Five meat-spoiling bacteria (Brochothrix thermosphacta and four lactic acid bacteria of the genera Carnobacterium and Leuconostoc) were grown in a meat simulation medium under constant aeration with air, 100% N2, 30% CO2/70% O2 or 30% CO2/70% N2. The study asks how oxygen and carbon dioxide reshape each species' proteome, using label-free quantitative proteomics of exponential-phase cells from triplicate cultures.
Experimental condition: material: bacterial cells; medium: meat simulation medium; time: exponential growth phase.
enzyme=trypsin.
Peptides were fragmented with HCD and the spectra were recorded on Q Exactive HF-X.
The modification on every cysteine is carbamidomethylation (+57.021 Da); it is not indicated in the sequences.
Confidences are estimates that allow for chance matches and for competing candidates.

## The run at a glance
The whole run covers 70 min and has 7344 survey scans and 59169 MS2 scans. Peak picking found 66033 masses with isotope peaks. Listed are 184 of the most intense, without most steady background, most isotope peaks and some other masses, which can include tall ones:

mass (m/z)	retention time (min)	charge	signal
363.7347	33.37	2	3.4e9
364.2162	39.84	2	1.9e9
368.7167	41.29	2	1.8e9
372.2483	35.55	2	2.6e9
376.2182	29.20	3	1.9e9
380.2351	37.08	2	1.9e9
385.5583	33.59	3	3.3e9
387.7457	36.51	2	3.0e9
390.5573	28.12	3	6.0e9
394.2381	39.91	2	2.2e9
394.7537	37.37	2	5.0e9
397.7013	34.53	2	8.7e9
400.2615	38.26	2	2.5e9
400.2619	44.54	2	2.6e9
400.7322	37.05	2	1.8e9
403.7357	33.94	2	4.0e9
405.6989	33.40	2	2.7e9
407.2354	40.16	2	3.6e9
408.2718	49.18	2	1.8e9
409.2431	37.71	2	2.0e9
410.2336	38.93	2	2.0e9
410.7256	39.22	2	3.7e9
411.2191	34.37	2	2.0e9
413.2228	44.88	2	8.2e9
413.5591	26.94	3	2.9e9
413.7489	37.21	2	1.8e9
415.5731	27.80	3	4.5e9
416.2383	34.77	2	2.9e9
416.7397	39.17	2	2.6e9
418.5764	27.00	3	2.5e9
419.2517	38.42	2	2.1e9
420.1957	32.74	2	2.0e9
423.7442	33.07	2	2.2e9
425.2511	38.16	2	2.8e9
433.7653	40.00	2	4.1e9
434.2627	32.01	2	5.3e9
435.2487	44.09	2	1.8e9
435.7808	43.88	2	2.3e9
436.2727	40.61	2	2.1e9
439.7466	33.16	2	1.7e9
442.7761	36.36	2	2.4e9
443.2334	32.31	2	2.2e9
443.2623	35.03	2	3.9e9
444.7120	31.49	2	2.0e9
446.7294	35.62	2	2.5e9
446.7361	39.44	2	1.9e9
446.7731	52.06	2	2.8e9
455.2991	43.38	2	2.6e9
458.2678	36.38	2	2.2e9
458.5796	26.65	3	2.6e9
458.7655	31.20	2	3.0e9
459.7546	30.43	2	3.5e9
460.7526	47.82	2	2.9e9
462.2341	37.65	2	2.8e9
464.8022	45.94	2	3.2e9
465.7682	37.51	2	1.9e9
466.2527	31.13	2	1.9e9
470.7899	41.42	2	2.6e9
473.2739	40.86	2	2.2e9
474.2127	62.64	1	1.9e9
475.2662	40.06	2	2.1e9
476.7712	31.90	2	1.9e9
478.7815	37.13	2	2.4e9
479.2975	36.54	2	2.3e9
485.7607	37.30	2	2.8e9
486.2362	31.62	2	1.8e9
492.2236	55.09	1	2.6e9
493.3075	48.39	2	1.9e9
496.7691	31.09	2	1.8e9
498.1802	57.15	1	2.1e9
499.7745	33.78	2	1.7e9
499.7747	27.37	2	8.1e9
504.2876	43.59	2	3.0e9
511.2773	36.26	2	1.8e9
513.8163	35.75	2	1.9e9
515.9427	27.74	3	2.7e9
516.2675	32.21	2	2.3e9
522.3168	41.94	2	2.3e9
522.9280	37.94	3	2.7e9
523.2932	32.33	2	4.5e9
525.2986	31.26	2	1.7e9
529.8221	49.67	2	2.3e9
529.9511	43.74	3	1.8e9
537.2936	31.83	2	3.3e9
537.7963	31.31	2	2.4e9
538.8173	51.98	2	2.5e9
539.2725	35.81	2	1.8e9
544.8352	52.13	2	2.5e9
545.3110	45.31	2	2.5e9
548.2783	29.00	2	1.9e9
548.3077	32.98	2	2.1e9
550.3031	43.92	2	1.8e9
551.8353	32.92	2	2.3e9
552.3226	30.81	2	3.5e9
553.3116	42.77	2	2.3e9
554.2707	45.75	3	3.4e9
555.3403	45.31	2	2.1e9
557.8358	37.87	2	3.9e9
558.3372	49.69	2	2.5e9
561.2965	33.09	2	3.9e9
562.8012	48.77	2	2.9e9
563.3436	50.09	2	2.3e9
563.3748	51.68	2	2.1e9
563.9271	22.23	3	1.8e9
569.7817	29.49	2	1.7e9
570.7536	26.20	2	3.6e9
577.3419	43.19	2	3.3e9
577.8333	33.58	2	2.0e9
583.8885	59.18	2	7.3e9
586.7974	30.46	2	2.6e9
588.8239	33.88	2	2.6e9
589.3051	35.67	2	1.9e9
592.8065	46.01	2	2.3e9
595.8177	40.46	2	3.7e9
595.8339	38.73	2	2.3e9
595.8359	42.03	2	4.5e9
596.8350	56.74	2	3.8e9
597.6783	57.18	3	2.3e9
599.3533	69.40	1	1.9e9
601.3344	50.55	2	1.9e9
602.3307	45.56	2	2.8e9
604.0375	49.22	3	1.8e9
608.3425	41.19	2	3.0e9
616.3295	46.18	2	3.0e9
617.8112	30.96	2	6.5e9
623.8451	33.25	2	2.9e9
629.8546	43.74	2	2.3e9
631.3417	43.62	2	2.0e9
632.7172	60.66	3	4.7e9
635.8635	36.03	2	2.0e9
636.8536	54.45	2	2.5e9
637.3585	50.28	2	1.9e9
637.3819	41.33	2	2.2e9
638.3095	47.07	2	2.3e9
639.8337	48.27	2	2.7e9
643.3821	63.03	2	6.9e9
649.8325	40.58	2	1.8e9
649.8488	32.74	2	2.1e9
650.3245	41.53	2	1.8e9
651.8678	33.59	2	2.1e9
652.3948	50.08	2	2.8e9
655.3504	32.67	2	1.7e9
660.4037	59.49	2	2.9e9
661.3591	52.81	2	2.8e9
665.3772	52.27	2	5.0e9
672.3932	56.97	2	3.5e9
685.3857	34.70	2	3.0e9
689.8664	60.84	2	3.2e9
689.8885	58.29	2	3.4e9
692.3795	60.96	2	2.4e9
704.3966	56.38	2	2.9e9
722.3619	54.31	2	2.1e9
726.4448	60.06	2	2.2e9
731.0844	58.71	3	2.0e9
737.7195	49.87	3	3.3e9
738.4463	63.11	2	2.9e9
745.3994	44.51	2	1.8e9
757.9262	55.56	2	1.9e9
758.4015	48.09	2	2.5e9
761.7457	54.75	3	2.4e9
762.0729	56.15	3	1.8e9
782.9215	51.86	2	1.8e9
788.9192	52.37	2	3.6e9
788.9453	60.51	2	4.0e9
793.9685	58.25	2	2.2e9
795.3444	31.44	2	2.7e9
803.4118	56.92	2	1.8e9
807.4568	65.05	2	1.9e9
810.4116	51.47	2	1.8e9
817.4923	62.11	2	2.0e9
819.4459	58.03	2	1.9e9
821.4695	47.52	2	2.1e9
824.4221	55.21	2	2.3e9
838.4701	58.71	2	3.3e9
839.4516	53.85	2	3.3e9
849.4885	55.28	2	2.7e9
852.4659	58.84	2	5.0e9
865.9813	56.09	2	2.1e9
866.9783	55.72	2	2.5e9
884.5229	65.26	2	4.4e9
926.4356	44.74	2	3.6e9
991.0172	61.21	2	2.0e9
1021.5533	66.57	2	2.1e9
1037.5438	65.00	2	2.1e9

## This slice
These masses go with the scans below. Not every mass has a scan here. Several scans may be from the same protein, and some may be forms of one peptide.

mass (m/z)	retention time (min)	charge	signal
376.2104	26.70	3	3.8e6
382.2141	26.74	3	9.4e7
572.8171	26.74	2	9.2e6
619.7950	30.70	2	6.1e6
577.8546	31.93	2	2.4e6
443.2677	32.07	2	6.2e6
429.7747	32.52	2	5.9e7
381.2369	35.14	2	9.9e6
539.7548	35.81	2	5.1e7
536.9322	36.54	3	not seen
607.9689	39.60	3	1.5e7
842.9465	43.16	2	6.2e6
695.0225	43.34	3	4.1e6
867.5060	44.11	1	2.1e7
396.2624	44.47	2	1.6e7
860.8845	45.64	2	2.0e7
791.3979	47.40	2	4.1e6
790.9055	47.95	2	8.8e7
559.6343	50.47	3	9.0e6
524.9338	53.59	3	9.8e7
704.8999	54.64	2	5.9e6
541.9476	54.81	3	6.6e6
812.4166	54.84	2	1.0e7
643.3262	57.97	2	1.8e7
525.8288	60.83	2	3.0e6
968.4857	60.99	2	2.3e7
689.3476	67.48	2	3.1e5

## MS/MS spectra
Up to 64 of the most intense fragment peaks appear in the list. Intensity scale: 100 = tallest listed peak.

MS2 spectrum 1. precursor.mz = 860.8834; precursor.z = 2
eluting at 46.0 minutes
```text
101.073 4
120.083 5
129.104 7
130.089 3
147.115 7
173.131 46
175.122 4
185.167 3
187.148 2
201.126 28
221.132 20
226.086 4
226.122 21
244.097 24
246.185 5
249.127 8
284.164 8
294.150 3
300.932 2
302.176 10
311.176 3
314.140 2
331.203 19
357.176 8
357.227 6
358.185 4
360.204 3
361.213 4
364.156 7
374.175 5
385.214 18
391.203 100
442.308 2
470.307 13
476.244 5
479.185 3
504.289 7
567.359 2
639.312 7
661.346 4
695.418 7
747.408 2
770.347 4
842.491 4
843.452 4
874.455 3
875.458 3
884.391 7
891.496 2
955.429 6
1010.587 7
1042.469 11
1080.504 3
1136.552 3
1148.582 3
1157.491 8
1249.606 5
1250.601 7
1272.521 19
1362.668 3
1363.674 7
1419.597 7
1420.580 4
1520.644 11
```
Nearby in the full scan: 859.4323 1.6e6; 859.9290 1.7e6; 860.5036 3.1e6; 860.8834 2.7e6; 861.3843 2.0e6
Peptide: TVTFDDSANMYDDVK
Estimated confidence: almost certain
Other possibilities: nothing close
Protein: Glutamine ABC transporter substrate-binding protein GlnH (BTBSAS_90038, A0A1D2L6T5)
Marked peaks:
120.08 F immonium
129.10 y1-H2O
130.09 y1-NH3
147.12 y1
173.13 a2
201.13 b2
246.19 y2
284.16 b3-H2O
302.18 b3
361.21 y3
364.16 int(TFD)
476.24 y4
479.19 int(TFDD)
639.31 y5
770.35 y6
884.39 y7
955.43 y8
1042.47 y9
1157.49 y10
1272.52 y11
1419.60 y12
1520.64 y13
Probably mixed in: ENLGGTCLNVGCIPSK (2+), giving b2 244.10, y3 331.20, y6 661.35, y8 874.46, y13 1362.67

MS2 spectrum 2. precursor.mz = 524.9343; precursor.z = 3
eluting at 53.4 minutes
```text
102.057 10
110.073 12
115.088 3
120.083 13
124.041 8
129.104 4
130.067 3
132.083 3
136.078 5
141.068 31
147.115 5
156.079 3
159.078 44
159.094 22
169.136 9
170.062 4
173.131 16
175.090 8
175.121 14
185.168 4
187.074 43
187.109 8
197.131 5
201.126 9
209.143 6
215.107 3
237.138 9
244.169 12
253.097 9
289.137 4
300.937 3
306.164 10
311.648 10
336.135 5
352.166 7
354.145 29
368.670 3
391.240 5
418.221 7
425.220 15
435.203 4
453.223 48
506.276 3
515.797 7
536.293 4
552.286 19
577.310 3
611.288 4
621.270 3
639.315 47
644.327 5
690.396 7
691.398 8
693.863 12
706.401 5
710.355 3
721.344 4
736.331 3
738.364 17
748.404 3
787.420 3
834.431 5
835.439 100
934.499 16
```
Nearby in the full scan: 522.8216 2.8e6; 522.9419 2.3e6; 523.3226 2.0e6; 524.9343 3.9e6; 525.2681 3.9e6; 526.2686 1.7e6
Peptide: GEVTDHVPVWFMR
Estimated confidence: almost certain
Other possibilities: nothing close
Protein: Uroporphyrinogen decarboxylase (hemE, A0A1D2LR59)
Marked peaks:
102.06 E immonium
110.07 H immonium
120.08 F immonium
159.08 a2
159.09 W immonium
169.14 int(VP-CO)
173.13 int(VT-CO)
175.12 y1
187.07 b2
197.13 int(VP)
201.13 int(VT)
209.14 int(HV-CO)
237.14 int(HV)
253.10 int(DH)
289.14 y2-NH3
306.16 y2
311.65 y4-NH3²⁺
336.14 int(TDH-H2O)
352.17 int(DHV)
354.15 int(TDH)
418.22 y6²⁺
536.29 y8²⁺
621.27 b6-H2O
639.32 y4
644.33 y10²⁺
693.86 y11²⁺
835.44 y6

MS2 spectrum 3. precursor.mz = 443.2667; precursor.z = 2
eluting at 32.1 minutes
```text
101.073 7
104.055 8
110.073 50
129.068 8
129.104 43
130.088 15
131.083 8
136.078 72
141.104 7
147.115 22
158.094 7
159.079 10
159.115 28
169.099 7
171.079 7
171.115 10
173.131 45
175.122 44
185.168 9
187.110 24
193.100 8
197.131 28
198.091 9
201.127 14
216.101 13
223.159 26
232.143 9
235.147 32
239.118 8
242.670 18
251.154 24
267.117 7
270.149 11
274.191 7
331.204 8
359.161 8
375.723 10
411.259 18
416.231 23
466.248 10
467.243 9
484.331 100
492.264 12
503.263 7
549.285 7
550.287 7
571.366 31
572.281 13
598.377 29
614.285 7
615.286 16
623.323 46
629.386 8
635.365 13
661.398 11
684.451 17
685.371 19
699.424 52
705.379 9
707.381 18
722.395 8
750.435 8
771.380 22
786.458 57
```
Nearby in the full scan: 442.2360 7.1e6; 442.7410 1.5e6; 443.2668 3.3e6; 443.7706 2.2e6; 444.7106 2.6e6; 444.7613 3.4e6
Peptide: VSTNPIVR
Estimated confidence: almost certain
Other possibilities: nothing close
Protein: Glutamine ABC transporter substrate-binding protein GlnH (BTBSAS_90038, A0A1D2L6T5)
Marked peaks:
158.09 y1-NH3
159.12 a2
169.10 b2-H2O
175.12 y1
187.11 b2
242.67 y4²⁺
270.15 b3-H2O
274.19 y2
484.33 y4
598.38 y5
699.42 y6
786.46 y7

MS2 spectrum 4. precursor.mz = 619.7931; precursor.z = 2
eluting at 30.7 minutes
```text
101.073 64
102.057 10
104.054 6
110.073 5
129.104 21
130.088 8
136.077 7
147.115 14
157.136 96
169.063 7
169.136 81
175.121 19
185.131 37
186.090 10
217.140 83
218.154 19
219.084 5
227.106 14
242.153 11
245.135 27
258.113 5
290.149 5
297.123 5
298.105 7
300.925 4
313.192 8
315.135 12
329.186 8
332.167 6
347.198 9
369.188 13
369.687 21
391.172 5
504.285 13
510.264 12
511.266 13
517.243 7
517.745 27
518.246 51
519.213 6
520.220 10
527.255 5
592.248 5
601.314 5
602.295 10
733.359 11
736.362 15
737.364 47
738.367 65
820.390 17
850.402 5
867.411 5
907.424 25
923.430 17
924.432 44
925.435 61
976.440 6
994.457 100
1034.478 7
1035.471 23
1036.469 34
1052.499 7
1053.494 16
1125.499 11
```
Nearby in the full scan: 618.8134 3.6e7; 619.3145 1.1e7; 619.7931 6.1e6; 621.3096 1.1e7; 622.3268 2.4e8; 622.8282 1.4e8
Peptide: LMSSSNDTIDR
Estimated confidence: highly likely
Other possibilities: nothing close
Protein: Phage tail protein (CNY62_02420, A0A291BVX9)
Marked peaks:
104.05 M immonium
175.12 y1
217.14 a2
245.14 b2
290.15 y2
332.17 b3
504.29 y4
733.36 y6
820.39 y7
907.42 y8
976.44 y9-H2O
994.46 y9
1125.50 y10

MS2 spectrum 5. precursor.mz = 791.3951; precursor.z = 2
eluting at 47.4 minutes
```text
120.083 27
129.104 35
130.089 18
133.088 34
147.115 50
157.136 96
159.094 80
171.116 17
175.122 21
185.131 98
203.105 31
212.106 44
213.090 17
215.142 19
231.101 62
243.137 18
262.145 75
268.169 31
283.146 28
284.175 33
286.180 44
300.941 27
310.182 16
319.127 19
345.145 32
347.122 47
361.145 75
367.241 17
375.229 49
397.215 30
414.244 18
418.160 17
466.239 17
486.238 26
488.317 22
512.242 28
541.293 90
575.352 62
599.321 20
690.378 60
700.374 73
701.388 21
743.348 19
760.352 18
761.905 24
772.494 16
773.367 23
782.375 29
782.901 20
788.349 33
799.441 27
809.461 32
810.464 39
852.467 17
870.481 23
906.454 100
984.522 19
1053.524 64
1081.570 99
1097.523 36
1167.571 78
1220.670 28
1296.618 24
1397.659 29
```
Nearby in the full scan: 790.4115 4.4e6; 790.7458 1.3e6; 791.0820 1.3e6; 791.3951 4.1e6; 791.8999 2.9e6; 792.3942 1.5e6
Peptide: ALTENFDTN[Deamidated]SIIDK
Estimated confidence: almost certain
Other possibilities: nothing close
Protein: Isoleucyl-tRNA synthetase (BTBSAS_30070, A0A291KEF0)
Marked peaks:
120.08 F immonium
129.10 y1-H2O
130.09 y1-NH3
147.12 y1
157.14 a2
185.13 b2
262.15 y2
268.17 b3-H2O
286.18 b3
345.15 int(TEN)
375.23 y3
397.22 b4-H2O
488.32 y4
512.24 b5-NH3
575.35 y5
690.38 y6
906.45 y8
1053.52 y9
1167.57 y10
1296.62 y11
1397.66 y12

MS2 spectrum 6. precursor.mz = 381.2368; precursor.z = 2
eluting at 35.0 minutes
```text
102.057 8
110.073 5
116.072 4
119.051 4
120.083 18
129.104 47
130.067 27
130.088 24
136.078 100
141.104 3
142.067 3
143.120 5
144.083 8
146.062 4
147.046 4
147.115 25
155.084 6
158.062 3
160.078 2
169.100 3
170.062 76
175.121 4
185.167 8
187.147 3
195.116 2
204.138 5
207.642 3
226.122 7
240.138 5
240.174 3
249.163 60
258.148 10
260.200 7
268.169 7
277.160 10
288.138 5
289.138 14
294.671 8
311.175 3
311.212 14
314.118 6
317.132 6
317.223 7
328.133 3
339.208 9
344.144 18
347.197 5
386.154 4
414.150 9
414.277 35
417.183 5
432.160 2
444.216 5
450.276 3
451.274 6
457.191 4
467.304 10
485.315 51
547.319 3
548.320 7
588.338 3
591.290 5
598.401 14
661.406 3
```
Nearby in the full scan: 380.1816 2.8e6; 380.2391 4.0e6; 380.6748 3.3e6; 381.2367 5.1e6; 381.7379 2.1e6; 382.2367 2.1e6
Peptide: YIAPGIK
Estimated confidence: almost certain
Other possibilities: nothing close
Protein: Uroporphyrinogen decarboxylase (hemE, A0A1D2LR59)
Marked peaks:
129.10 y1-H2O
130.09 y1-NH3
136.08 Y immonium
141.10 int(AP-CO)
147.12 y1
155.08 int(PG)
169.10 int(AP)
207.64 y4²⁺
226.12 int(APG)
249.16 a2
260.20 y2
268.17 int(PGI)
277.16 b2
317.22 y3
339.21 int(IAPG)
414.28 y4
485.32 y5
598.40 y6

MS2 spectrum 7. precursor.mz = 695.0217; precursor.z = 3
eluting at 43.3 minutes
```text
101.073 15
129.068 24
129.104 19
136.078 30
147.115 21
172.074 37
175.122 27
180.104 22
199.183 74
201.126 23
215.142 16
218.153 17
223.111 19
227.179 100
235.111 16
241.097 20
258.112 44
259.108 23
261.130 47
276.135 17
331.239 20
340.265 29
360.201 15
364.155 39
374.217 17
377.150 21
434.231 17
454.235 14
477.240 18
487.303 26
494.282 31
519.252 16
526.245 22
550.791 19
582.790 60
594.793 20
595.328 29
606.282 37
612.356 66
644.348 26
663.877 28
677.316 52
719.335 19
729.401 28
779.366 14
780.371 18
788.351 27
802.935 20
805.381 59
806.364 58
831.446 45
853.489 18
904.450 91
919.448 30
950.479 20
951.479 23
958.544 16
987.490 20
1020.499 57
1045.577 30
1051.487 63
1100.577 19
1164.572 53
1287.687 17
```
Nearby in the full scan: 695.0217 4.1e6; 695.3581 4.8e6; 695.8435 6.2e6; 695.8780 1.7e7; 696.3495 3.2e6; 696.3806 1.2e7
Peptide: GNSYGFAVNQSGNEELLKR
Estimated confidence: almost certain
Other possibilities: nothing close
Protein: Glutamine ABC transporter substrate-binding protein GlnH (BTBSAS_90038, A0A1D2L6T5)
Marked peaks:
101.07 Q immonium
136.08 Y immonium
172.07 b2
175.12 y1
241.10 b3-H2O
259.11 b3
644.35 y11²⁺
729.40 y13²⁺
802.94 y14²⁺
831.45 y15²⁺
958.54 y8
1045.58 y9
1287.69 y11
Probably mixed in: ILLM[Oxidation]VQAGDATDK (2+), giving y1 147.12, b2 227.18, b3 340.27, y4 434.23, b4 487.30, y6 606.28, y7 677.32, y8 805.38, y9 904.45, y10 1051.49, y11 1164.57

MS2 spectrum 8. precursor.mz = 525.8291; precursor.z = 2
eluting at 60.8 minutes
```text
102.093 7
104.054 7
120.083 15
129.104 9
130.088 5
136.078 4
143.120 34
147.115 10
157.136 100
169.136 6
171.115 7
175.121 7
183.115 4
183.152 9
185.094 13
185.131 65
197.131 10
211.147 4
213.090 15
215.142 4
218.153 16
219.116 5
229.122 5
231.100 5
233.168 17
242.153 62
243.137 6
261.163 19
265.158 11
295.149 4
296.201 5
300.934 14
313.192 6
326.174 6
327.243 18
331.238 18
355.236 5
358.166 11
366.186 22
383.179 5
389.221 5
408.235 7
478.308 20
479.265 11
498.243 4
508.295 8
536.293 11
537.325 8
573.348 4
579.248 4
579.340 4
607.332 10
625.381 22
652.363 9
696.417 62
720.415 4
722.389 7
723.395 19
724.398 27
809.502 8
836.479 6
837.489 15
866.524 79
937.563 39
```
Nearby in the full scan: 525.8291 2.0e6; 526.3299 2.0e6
Peptide: LAGIAFFLAK
Estimated confidence: almost certain
Other possibilities: nothing close
Protein: Phage tail protein (CNY62_02420, A0A291BVX9)
Marked peaks:
120.08 F immonium
129.10 y1-H2O
130.09 y1-NH3
143.12 int(GI-CO)
147.12 y1
157.14 a2
171.12 int(GI)
185.13 b2
218.15 y2
219.12 int(AF)
233.17 int(FL-CO)
242.15 b3
261.16 int(FL)
295.15 int(FF)
313.19 y5²⁺
327.24 a4
331.24 y3
355.24 b4
366.19 int(AFF)
389.22 int(GIAF)
408.24 int(FFL)
478.31 y4
573.35 b6
625.38 y5
696.42 y6
720.42 b7
809.50 y7
866.52 y8
937.56 y9

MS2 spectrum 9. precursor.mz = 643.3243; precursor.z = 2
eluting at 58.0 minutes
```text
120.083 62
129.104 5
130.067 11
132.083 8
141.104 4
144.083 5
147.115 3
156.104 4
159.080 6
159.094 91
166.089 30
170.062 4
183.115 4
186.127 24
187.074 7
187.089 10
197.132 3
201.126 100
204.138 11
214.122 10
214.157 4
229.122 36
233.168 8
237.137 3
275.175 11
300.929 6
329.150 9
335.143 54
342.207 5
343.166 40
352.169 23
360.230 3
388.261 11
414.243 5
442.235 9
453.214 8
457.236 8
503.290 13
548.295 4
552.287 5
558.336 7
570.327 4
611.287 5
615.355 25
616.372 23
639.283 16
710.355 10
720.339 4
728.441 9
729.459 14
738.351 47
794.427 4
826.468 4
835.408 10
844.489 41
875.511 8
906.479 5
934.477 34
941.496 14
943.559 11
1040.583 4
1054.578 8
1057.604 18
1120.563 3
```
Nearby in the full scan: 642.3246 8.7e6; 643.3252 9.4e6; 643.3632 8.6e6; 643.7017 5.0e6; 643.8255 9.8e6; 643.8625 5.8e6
Against scan 2, the neutral mass is about 287.15 Da lighter. Recurring here: scan 2's b2. Moved by the same mass: that scan's y4 to 352.17 (y2 here), y6 to 548.30 (y4 here).
Peptide: GEVTDHVPVWF
Estimated confidence: almost certain
Other possibilities: nothing close
Protein: Uroporphyrinogen decarboxylase (hemE, A0A1D2LR59)
Marked peaks:
120.08 F immonium
159.08 a2
159.09 W immonium
166.09 y1
187.07 b2
352.17 y2
453.21 int(VTDH)
548.30 y4
611.29 a6
639.28 b6
710.36 a7
720.34 b7-H2O
738.35 b7
835.41 b8
906.48 a9
934.48 b9
1120.56 b10

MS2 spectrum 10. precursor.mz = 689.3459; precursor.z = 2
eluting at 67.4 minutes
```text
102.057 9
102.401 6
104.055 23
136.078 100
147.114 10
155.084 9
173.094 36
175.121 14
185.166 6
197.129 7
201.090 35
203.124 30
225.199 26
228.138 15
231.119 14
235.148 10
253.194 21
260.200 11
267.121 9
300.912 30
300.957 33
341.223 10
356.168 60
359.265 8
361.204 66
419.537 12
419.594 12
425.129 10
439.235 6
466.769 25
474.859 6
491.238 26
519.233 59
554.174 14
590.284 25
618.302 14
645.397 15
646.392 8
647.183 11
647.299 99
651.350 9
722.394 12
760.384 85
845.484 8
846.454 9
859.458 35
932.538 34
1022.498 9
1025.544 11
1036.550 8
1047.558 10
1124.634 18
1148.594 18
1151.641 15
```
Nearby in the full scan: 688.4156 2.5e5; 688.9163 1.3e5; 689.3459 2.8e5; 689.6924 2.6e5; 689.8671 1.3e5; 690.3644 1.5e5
Peptide: [Gln->pyro-Glu]-QLMYVLGGGDWR
Estimated confidence: almost certain
Other possibilities: nothing close
Protein: Putative phosphoglycerate mutase (BTBSAS_60053, A0A2X0Q2N4)
Marked peaks:
104.06 M immonium
136.08 Y immonium
175.12 y1
197.13 a2
228.14 int(LGG)
356.17 b3
361.20 y2
491.24 a4
519.23 b4
618.30 b5
647.30 y6
760.38 y7
859.46 y8

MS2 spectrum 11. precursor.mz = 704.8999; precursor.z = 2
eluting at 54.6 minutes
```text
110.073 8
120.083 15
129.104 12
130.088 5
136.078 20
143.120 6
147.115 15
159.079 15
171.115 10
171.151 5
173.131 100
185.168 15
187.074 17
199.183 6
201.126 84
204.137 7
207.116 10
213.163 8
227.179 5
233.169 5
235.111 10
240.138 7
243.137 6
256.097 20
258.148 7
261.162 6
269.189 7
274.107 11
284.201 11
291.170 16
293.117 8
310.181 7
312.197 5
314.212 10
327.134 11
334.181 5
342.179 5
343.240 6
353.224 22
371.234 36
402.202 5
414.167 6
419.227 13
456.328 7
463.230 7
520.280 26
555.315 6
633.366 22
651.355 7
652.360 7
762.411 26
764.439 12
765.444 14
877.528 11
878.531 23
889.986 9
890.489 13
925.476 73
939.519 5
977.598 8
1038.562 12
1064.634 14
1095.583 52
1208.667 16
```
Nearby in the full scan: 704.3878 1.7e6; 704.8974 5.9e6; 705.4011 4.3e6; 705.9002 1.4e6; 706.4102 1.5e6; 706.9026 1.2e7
Peptide: SIIGIYELTQSGK
Estimated confidence: almost certain
Other possibilities: nothing close
Protein: Glutamine ABC transporter substrate-binding protein GlnH (BTBSAS_90038, A0A1D2L6T5)
Marked peaks:
129.10 y1-H2O
130.09 y1-NH3
136.08 Y immonium
143.12 int(IG-CO)
147.12 y1
171.12 int(IG)
173.13 a2
199.18 int(II-CO)
201.13 b2
204.14 y2
227.18 int(II)
243.14 int(EL)
284.20 int(IIG)
291.17 y3
293.12 int(YE)
314.21 b3
334.18 int(GIY)
343.24 a4
353.22 b4-H2O
371.23 b4
402.20 y4-NH3
419.23 y4
520.28 y5
633.37 y6
762.41 y7
925.48 y8
1038.56 y9
1095.58 y10
1208.67 y11

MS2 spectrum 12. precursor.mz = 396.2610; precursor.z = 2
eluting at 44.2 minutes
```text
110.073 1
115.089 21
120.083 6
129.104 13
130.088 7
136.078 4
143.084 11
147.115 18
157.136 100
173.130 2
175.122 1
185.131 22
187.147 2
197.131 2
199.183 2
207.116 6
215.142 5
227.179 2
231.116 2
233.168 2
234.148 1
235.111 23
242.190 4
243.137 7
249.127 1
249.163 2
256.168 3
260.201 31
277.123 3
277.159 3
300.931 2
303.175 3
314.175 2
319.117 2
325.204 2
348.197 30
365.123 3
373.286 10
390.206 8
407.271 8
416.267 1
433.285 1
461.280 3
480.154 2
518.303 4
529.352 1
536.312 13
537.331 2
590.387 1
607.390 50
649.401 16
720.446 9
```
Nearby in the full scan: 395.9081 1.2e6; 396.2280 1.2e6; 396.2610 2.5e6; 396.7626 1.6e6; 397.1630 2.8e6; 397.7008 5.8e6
Peptide: AIAYILK
Estimated confidence: about even
Other possibilities: nothing close
Marked peaks:
129.10 y1-H2O
130.09 y1-NH3
136.08 Y immonium
147.12 y1
157.14 a2
185.13 b2
199.18 int(IL-CO)
207.12 int(AY-CO)
227.18 int(IL)
235.11 int(AY)
242.19 y2-H2O
249.16 int(YI-CO)
256.17 b3
260.20 y2
277.16 int(YI)
348.20 int(IAY)
373.29 y3
461.28 int(IAYI)
607.39 y5

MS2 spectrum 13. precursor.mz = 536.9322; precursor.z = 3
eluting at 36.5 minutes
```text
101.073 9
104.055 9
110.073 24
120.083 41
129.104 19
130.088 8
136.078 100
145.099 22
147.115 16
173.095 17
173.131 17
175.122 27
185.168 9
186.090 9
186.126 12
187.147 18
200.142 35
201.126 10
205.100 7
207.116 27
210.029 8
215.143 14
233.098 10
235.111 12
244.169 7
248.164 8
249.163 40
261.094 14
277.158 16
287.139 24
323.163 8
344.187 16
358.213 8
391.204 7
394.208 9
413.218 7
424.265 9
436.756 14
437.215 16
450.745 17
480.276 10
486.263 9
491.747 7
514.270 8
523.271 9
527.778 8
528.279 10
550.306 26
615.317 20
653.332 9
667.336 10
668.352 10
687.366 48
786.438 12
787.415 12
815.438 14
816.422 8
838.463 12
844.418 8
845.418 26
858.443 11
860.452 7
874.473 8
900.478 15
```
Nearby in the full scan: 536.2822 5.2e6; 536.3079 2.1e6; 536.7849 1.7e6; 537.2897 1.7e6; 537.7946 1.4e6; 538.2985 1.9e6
Peptide: YLMEEQSITTHEK
Estimated confidence: almost certain
Other possibilities: nothing close
Protein: Uncharacterized protein (CNY62_05380, A0A1D2L3L7)
Marked peaks:
101.07 Q immonium
104.06 M immonium
110.07 H immonium
129.10 y1-H2O
130.09 y1-NH3
136.08 Y immonium
147.12 y1
207.12 y3²⁺
249.16 a2
277.16 b2
413.22 y3
514.27 y4
615.32 y5
815.44 y7
Probably mixed in: TANVHIFDR (2+), giving b2 173.10, y1 175.12, b3 287.14, b5 523.27, y4 550.31, y5 687.37, y6 786.44, y7 900.48

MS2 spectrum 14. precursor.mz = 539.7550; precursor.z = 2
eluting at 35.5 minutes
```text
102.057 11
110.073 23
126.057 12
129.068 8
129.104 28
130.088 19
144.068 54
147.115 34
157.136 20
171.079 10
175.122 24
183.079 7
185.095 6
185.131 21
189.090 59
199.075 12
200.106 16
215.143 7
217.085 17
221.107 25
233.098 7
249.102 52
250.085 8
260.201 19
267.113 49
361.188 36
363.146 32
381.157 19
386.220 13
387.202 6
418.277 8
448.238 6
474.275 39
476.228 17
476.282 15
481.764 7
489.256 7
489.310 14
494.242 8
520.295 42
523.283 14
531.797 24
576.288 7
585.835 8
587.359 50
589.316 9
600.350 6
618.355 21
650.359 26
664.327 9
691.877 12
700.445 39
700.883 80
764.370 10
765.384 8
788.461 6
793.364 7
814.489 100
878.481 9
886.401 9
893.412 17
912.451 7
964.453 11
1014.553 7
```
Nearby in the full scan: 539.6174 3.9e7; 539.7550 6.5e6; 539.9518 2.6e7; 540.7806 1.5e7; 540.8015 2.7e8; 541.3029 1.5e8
Peptide: none found

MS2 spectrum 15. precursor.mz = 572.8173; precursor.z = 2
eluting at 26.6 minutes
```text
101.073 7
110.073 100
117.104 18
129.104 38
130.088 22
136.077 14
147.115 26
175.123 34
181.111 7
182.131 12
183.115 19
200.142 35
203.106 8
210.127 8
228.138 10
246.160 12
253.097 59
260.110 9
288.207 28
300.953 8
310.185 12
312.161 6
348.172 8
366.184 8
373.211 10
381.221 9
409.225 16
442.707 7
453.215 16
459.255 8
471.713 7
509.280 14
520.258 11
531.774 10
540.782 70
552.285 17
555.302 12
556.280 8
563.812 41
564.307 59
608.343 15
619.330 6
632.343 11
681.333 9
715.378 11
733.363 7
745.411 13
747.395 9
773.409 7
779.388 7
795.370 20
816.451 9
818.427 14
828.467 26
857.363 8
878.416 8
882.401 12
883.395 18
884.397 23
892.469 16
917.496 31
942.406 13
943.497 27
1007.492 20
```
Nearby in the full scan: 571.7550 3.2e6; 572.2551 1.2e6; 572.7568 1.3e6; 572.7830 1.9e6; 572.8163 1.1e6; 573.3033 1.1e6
Peptide: QVTAHVQAYK
Estimated confidence: almost certain
Other possibilities: nothing close
Protein: Uroporphyrinogen decarboxylase (hemE, A0A1D2LR59)
Marked peaks:
101.07 a1
110.07 H immonium
129.10 y1-H2O
130.09 y1-NH3
136.08 Y immonium
147.12 y1
200.14 a2
210.13 b2-H2O
228.14 b2
310.19 y2
312.16 b3-NH3
373.21 y6²⁺
381.22 y3
409.23 b8-H2O²⁺
459.26 y8²⁺
509.28 y4
520.26 b5-NH3
563.81 p-H2O²⁺
564.31 p-NH3²⁺
608.34 y5
619.33 b6-NH3
745.41 y6
747.40 b7-NH3
816.45 y7
818.43 b8-NH3
917.50 y8
Probably mixed in: HDLM[Oxidation]SQEIR (2+), giving y1 175.12, b2 253.10, y2 288.21, b3 366.18, y5 632.34, y6 779.39, b7 857.36, y7 892.47

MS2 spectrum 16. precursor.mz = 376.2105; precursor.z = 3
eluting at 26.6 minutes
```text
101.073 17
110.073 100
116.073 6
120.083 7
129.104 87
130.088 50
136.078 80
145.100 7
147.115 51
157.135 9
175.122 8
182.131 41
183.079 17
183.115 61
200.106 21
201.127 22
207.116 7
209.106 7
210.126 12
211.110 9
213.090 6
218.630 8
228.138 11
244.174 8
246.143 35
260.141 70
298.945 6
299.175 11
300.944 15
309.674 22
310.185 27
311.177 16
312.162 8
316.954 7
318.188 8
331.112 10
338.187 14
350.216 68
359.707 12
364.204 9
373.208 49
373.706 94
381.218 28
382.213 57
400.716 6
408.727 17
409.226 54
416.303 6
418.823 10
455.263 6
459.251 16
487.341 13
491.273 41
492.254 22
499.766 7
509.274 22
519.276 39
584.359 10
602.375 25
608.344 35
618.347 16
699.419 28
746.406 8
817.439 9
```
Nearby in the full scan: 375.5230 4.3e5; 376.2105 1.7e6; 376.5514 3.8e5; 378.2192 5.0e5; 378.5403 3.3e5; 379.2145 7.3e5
Compared with scan 15, this peptide measures about 18.01 Da lighter. Shared peaks include that scan's b2, y1, y2, y3, y4, y5 and y6²⁺.
Peptide: QVT[Dehydrated]AHVQAYK
Estimated confidence: highly likely
Other possibilities: nothing close
Protein: Uroporphyrinogen decarboxylase (hemE, A0A1D2LR59)
Marked peaks:
101.07 a1
110.07 H immonium
129.10 y1-H2O
130.09 y1-NH3
136.08 Y immonium
147.12 y1
183.12 int(VT[Dehydrated])
200.11 int(QA)
209.11 int(AH)
210.13 b2-H2O
211.11 b2-NH3
228.14 b2
260.14 b5²⁺
299.18 int(VQA)
309.67 b6²⁺
310.19 y2
311.18 b3
364.20 b4-H2O
373.21 y6²⁺
373.71 b7²⁺
381.22 y3
382.21 b4
400.72 b8-NH3²⁺
408.73 y7²⁺
409.23 b8²⁺
491.27 y9-NH3²⁺
492.25 y4-NH3
509.27 y4
519.28 b5
608.34 y5
618.35 b6
746.41 b7
817.44 b8

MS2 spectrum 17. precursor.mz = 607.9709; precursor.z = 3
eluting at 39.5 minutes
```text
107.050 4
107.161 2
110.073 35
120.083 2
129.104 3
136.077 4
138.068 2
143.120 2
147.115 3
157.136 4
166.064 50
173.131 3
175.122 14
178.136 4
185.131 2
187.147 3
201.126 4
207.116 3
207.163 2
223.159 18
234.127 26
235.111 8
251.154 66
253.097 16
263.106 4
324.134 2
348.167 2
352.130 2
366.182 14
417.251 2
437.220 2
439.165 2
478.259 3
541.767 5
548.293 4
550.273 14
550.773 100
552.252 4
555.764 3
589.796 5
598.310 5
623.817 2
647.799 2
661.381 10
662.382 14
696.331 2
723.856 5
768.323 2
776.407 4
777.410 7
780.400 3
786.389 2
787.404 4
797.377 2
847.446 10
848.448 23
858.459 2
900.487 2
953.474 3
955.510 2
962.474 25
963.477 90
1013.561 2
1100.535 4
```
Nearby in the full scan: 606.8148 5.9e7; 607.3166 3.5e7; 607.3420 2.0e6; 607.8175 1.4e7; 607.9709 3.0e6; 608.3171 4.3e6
Peptide: DFIAEHKDGLGEYAEK
Estimated confidence: highly likely
Other possibilities: nothing close
Protein: Isoleucyl-tRNA synthetase (BTBSAS_30070, A0A291KEF0)
Marked peaks:
110.07 H immonium
120.08 F immonium
129.10 y1-H2O
136.08 Y immonium
147.12 y1
235.11 a2
263.11 b2
348.17 b6-H2O²⁺
623.82 y11²⁺
696.33 y6
723.86 y13²⁺
780.40 y14²⁺
Probably mixed in: IHDADLMLER (2+), giving y1 175.12, b2 251.15, b3 366.18, y3 417.25, b4 437.22, y4 548.29, b5 552.25, y5 661.38, y6 776.41, y7 847.45, y8 962.47

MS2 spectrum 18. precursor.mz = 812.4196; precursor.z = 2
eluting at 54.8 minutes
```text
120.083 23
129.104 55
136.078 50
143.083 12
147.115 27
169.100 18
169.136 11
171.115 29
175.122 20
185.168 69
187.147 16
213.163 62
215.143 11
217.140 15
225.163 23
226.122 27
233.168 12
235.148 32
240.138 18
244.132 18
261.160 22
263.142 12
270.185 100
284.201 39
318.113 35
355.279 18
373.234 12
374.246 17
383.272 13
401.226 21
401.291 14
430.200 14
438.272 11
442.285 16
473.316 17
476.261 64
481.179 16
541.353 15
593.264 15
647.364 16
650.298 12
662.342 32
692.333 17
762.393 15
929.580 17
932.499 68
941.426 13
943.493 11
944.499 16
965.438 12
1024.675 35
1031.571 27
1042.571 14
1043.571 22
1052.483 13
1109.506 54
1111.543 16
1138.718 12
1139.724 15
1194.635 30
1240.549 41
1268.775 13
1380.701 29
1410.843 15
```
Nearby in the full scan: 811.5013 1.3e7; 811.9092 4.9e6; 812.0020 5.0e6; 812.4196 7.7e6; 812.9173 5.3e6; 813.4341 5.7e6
Peptide: DKGEYVGIDMDLLR
Estimated confidence: almost certain
Other possibilities: nothing close
Protein: Glutamine ABC transporter substrate-binding protein GlnH (BTBSAS_90038, A0A1D2L6T5)
Marked peaks:
136.08 Y immonium
175.12 y1
226.12 b2-H2O
244.13 b2
401.29 y3
430.20 b4
593.26 b5
647.36 y5
662.34 y11²⁺
692.33 b6
762.39 y6
932.50 y8
1031.57 y9
1194.64 y10
1380.70 y12
Probably mixed in: IGVIMGSTSDWPTMK (2+), giving y1 147.12, b2 171.12, b3 270.19, b4 383.27, y4 476.26, y9 1052.48, y10 1109.51, y11 1240.55

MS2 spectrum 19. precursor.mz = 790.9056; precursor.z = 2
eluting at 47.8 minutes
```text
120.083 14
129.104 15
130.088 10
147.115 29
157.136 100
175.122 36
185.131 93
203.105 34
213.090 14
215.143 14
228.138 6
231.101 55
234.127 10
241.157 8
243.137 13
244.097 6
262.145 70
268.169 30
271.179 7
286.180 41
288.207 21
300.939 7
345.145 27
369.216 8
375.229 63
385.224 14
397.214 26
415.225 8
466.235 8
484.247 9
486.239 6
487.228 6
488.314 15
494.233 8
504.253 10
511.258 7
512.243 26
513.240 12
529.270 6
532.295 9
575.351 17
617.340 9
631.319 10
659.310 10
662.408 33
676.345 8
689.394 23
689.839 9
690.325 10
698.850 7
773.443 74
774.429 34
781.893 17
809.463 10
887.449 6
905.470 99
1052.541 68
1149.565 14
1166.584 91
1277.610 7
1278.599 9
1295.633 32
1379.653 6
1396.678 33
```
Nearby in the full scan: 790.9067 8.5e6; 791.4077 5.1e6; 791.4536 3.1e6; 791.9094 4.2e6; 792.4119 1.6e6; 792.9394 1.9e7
Relative to scan 5, the neutral mass is about 0.98 Da lighter. Shared peaks include that scan's b2, b3, y1, y2, y3, y4 and y5. Moved by the same mass: that scan's y6 to 689.39, y8 to 905.47, y9 to 1052.54, y10 to 1166.58, y11 to 1295.63.
Peptide: ALTENFDTNSIIDK
Estimated confidence: almost certain
Other possibilities: nothing close
Protein: Isoleucyl-tRNA synthetase (BTBSAS_30070, A0A291KEF0)
Marked peaks:
120.08 F immonium
129.10 y1-H2O
130.09 y1-NH3
147.12 y1
157.14 a2
185.13 b2
203.11 int(TE-CO)
213.09 int(TE-H2O)
215.14 int(LT)
231.10 int(TE)
244.10 int(EN)
262.15 y2
268.17 b3-H2O
286.18 b3
345.15 int(TEN)
375.23 y3
397.21 b4-H2O
415.23 b4
488.31 y4
511.26 b5-H2O
512.24 b5-NH3
529.27 b5
575.35 y5
659.31 b6-NH3
676.35 b6
689.39 y6
689.84 y12-H2O²⁺
690.33 y12-NH3²⁺
698.85 y12²⁺
781.89 p-H2O²⁺
905.47 y8
1052.54 y9
1149.57 y10-NH3
1166.58 y10
1277.61 y11-H2O
1278.60 y11-NH3
1295.63 y11
1379.65 y12-NH3
1396.68 y12

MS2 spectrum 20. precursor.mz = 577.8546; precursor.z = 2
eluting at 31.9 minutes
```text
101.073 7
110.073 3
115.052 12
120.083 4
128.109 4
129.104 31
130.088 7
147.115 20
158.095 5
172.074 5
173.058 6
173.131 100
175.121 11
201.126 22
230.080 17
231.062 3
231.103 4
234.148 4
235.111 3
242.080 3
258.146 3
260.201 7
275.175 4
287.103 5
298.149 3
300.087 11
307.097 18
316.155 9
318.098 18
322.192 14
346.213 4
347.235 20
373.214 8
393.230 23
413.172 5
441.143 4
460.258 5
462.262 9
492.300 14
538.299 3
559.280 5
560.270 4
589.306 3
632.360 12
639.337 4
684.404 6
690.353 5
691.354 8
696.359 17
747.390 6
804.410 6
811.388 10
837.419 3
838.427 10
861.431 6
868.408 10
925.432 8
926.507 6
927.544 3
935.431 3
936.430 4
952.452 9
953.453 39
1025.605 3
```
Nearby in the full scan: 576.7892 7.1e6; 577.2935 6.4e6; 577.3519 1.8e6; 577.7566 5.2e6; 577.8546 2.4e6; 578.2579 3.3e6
Peptide: KVIEPITPEK selected as M+1
Estimated confidence: more likely than not
Other possibilities: nothing close
Protein: Uncharacterized protein (CNY62_05380, A0A1D2L3L7), if the peptide is right
Marked peaks:
129.10 y1-H2O
130.09 y1-NH3
147.12 y1
258.15 y2-H2O
275.18 b5-H2O²⁺
373.21 y3
684.40 y6
1025.61 y9

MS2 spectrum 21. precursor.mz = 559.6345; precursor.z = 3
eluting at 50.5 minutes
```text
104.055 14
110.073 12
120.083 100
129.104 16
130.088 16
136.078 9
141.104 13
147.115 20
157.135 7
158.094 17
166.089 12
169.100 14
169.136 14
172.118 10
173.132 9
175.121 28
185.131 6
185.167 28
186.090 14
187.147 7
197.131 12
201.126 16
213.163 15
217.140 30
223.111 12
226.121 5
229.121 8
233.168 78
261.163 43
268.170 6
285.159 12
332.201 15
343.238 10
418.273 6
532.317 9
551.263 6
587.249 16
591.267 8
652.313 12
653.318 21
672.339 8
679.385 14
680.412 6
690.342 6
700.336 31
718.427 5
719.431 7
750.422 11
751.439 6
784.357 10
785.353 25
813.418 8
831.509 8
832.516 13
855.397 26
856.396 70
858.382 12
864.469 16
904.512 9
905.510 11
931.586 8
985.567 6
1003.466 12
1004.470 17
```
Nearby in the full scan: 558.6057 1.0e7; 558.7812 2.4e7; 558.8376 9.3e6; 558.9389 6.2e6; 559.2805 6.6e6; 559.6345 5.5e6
Peptide: ERN[Deamidated]GELLNAFNTGLK
Estimated confidence: highly likely
Other possibilities: nothing close
Protein: Glutamine ABC transporter substrate-binding protein GlnH (BTBSAS_90038, A0A1D2L6T5)
Marked peaks:
120.08 F immonium
129.10 y1-H2O
130.09 y1-NH3
147.12 y1
201.13 y4-NH3²⁺
418.27 y4
532.32 y5
587.25 b5
672.34 a6
679.39 y6
700.34 b6
750.42 y7
813.42 b7
864.47 y8

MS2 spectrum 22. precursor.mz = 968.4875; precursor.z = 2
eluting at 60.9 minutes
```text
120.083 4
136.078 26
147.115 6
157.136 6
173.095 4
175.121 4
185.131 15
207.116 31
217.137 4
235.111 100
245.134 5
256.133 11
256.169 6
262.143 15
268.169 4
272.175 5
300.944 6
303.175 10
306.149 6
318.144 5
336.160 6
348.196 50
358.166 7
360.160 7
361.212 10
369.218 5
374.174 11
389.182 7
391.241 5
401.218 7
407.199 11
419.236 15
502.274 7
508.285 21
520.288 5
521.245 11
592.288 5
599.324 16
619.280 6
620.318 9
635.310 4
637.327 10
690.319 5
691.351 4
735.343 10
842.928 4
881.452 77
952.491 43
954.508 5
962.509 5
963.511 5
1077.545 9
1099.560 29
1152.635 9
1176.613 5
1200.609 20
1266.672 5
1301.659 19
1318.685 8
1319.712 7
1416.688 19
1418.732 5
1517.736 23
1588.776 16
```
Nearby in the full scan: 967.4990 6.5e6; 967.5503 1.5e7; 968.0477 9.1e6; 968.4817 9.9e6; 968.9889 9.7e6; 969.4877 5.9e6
Peptide: YAIATDTTFAPFEFVDK
Estimated confidence: almost certain
Other possibilities: nothing close
Protein: Glutamine ABC transporter substrate-binding protein GlnH (BTBSAS_90038, A0A1D2L6T5)
Marked peaks:
120.08 F immonium
136.08 Y immonium
147.12 y1
157.14 int(AI-CO)
173.10 int(AT)
185.13 int(AI)
207.12 a2
235.11 b2
256.17 int(AIA)
262.14 y2
348.20 b3
361.21 y3
374.17 int(PFE)
391.24 a4
419.24 b4
502.27 b5-H2O
508.29 y4
520.29 b5
521.25 int(PFEF)
620.32 int(PFEFV)
635.31 b6
637.33 y5
735.34 int(PFEFVD)
842.93 y15-NH3²⁺
881.45 y7
952.49 y8
1099.56 y9
1200.61 y10
1301.66 y11
1416.69 y12
1517.74 y13
1588.78 y14
Probably mixed in: IDELM[Oxidation]AAVDSYIPTPER (2+), giving y1 175.12, b3 358.17, y3 401.22, y5 599.32, y8 962.51, y10 1176.61, y12 1318.69

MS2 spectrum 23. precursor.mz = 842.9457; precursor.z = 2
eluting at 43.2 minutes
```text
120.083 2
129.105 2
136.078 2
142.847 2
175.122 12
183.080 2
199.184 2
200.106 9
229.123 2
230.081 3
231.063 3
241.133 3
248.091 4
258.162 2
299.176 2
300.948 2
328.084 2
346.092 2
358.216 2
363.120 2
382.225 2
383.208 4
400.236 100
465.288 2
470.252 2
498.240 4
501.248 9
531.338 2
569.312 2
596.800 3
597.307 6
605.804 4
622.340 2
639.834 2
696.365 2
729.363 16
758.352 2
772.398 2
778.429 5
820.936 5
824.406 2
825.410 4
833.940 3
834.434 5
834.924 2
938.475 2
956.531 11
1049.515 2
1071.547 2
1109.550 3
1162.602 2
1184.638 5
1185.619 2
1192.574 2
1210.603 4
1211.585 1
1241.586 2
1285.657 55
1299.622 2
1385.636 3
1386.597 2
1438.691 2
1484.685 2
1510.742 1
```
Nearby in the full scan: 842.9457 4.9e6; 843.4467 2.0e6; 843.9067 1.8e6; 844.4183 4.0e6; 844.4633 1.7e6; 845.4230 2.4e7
Peptide: TRQDIDALGSLDPQR
Estimated confidence: highly likely
Other possibilities: nothing close
Protein: Uroporphyrinogen decarboxylase (hemE, A0A1D2LR59)
Marked peaks:
175.12 y1
229.12 int(DI)
241.13 b2-NH3
258.16 b2
382.23 y3-H2O
383.21 y3-NH3
400.24 y3
470.25 y9-NH3²⁺
498.24 y4-NH3
501.25 b4
597.31 b5-NH3
729.36 b6
772.40 y7
833.94 p-H2O²⁺
834.43 p-NH3²⁺
956.53 y9
1071.55 y10
1184.64 y11
1285.66 b12

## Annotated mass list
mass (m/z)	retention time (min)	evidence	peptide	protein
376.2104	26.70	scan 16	QVT[Dehydrated]AHVQAYK	hemE
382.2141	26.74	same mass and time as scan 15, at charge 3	QVTAHVQAYK	hemE
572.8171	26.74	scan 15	QVTAHVQAYK	hemE
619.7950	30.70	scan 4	LMSSSNDTIDR	Phage tail protein (A0A291BVX9)
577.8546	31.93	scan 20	KVIEPITPEK selected as M+1 (uncertain)	Uncharacterized protein (A0A1D2L3L7), if the peptide is right
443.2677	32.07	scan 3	VSTNPIVR	Glutamine ABC transporter substrate-binding protein GlnH (A0A1D2L6T5)
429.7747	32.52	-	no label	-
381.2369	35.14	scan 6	YIAPGIK	hemE
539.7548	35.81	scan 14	no label	-
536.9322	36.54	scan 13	YLMEEQSITTHEK	Uncharacterized protein (A0A1D2L3L7)
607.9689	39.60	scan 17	DFIAEHKDGLGEYAEK	Isoleucyl-tRNA synthetase (A0A291KEF0)
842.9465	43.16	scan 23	TRQDIDALGSLDPQR	hemE
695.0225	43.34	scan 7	GNSYGFAVNQSGNEELLKR	Glutamine ABC transporter substrate-binding protein GlnH (A0A1D2L6T5)
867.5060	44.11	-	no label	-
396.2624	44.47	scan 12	AIAYILK (uncertain)	-
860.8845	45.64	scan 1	TVTFDDSANMYDDVK	Glutamine ABC transporter substrate-binding protein GlnH (A0A1D2L6T5)
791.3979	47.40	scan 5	ALTENFDTN[Deamidated]SIIDK	Isoleucyl-tRNA synthetase (A0A291KEF0)
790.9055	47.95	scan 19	ALTENFDTNSIIDK	Isoleucyl-tRNA synthetase (A0A291KEF0)
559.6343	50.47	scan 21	ERN[Deamidated]GELLNAFNTGLK	Glutamine ABC transporter substrate-binding protein GlnH (A0A1D2L6T5)
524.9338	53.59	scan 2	GEVTDHVPVWFMR	hemE
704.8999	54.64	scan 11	SIIGIYELTQSGK	Glutamine ABC transporter substrate-binding protein GlnH (A0A1D2L6T5)
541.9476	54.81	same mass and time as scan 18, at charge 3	DKGEYVGIDMDLLR	Glutamine ABC transporter substrate-binding protein GlnH (A0A1D2L6T5)
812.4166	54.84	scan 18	DKGEYVGIDMDLLR	Glutamine ABC transporter substrate-binding protein GlnH (A0A1D2L6T5)
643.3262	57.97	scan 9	GEVTDHVPVWF	hemE
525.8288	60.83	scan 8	LAGIAFFLAK	Phage tail protein (A0A291BVX9)
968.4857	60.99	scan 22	YAIATDTTFAPFEFVDK	Glutamine ABC transporter substrate-binding protein GlnH (A0A1D2L6T5)
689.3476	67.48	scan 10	[Gln->pyro-Glu]-QLMYVLGGGDWR	Putative phosphoglycerate mutase (A0A2X0Q2N4)

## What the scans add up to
- Scans 1, 3, 7, 11, 18, 21 and 22: 7 peptides of Glutamine ABC transporter substrate-binding protein GlnH (BTBSAS_90038, A0A1D2L6T5). These scans cover residues 50-63, 165-179, 212-230, 270-286, 458-472, 543-550 and 663-675 of its 720 residues.
- Scans 2, 6, 9, 15, 16 and 23: 5 peptides of Uroporphyrinogen decarboxylase (hemE, A0A1D2LR59). These scans cover residues 18-30, 107-121, 223-229 and 336-345 of its 349 residues.
- Scans 4 and 8: 2 peptides of Phage tail protein (CNY62_02420, A0A291BVX9). These scans cover residues 432-441 and 562-572 of its 674 residues.
- Scans 5, 17 and 19: 2 peptides of Isoleucyl-tRNA synthetase (BTBSAS_30070, A0A291KEF0). These scans cover residues 24-39 and 42-55 of its 62 residues.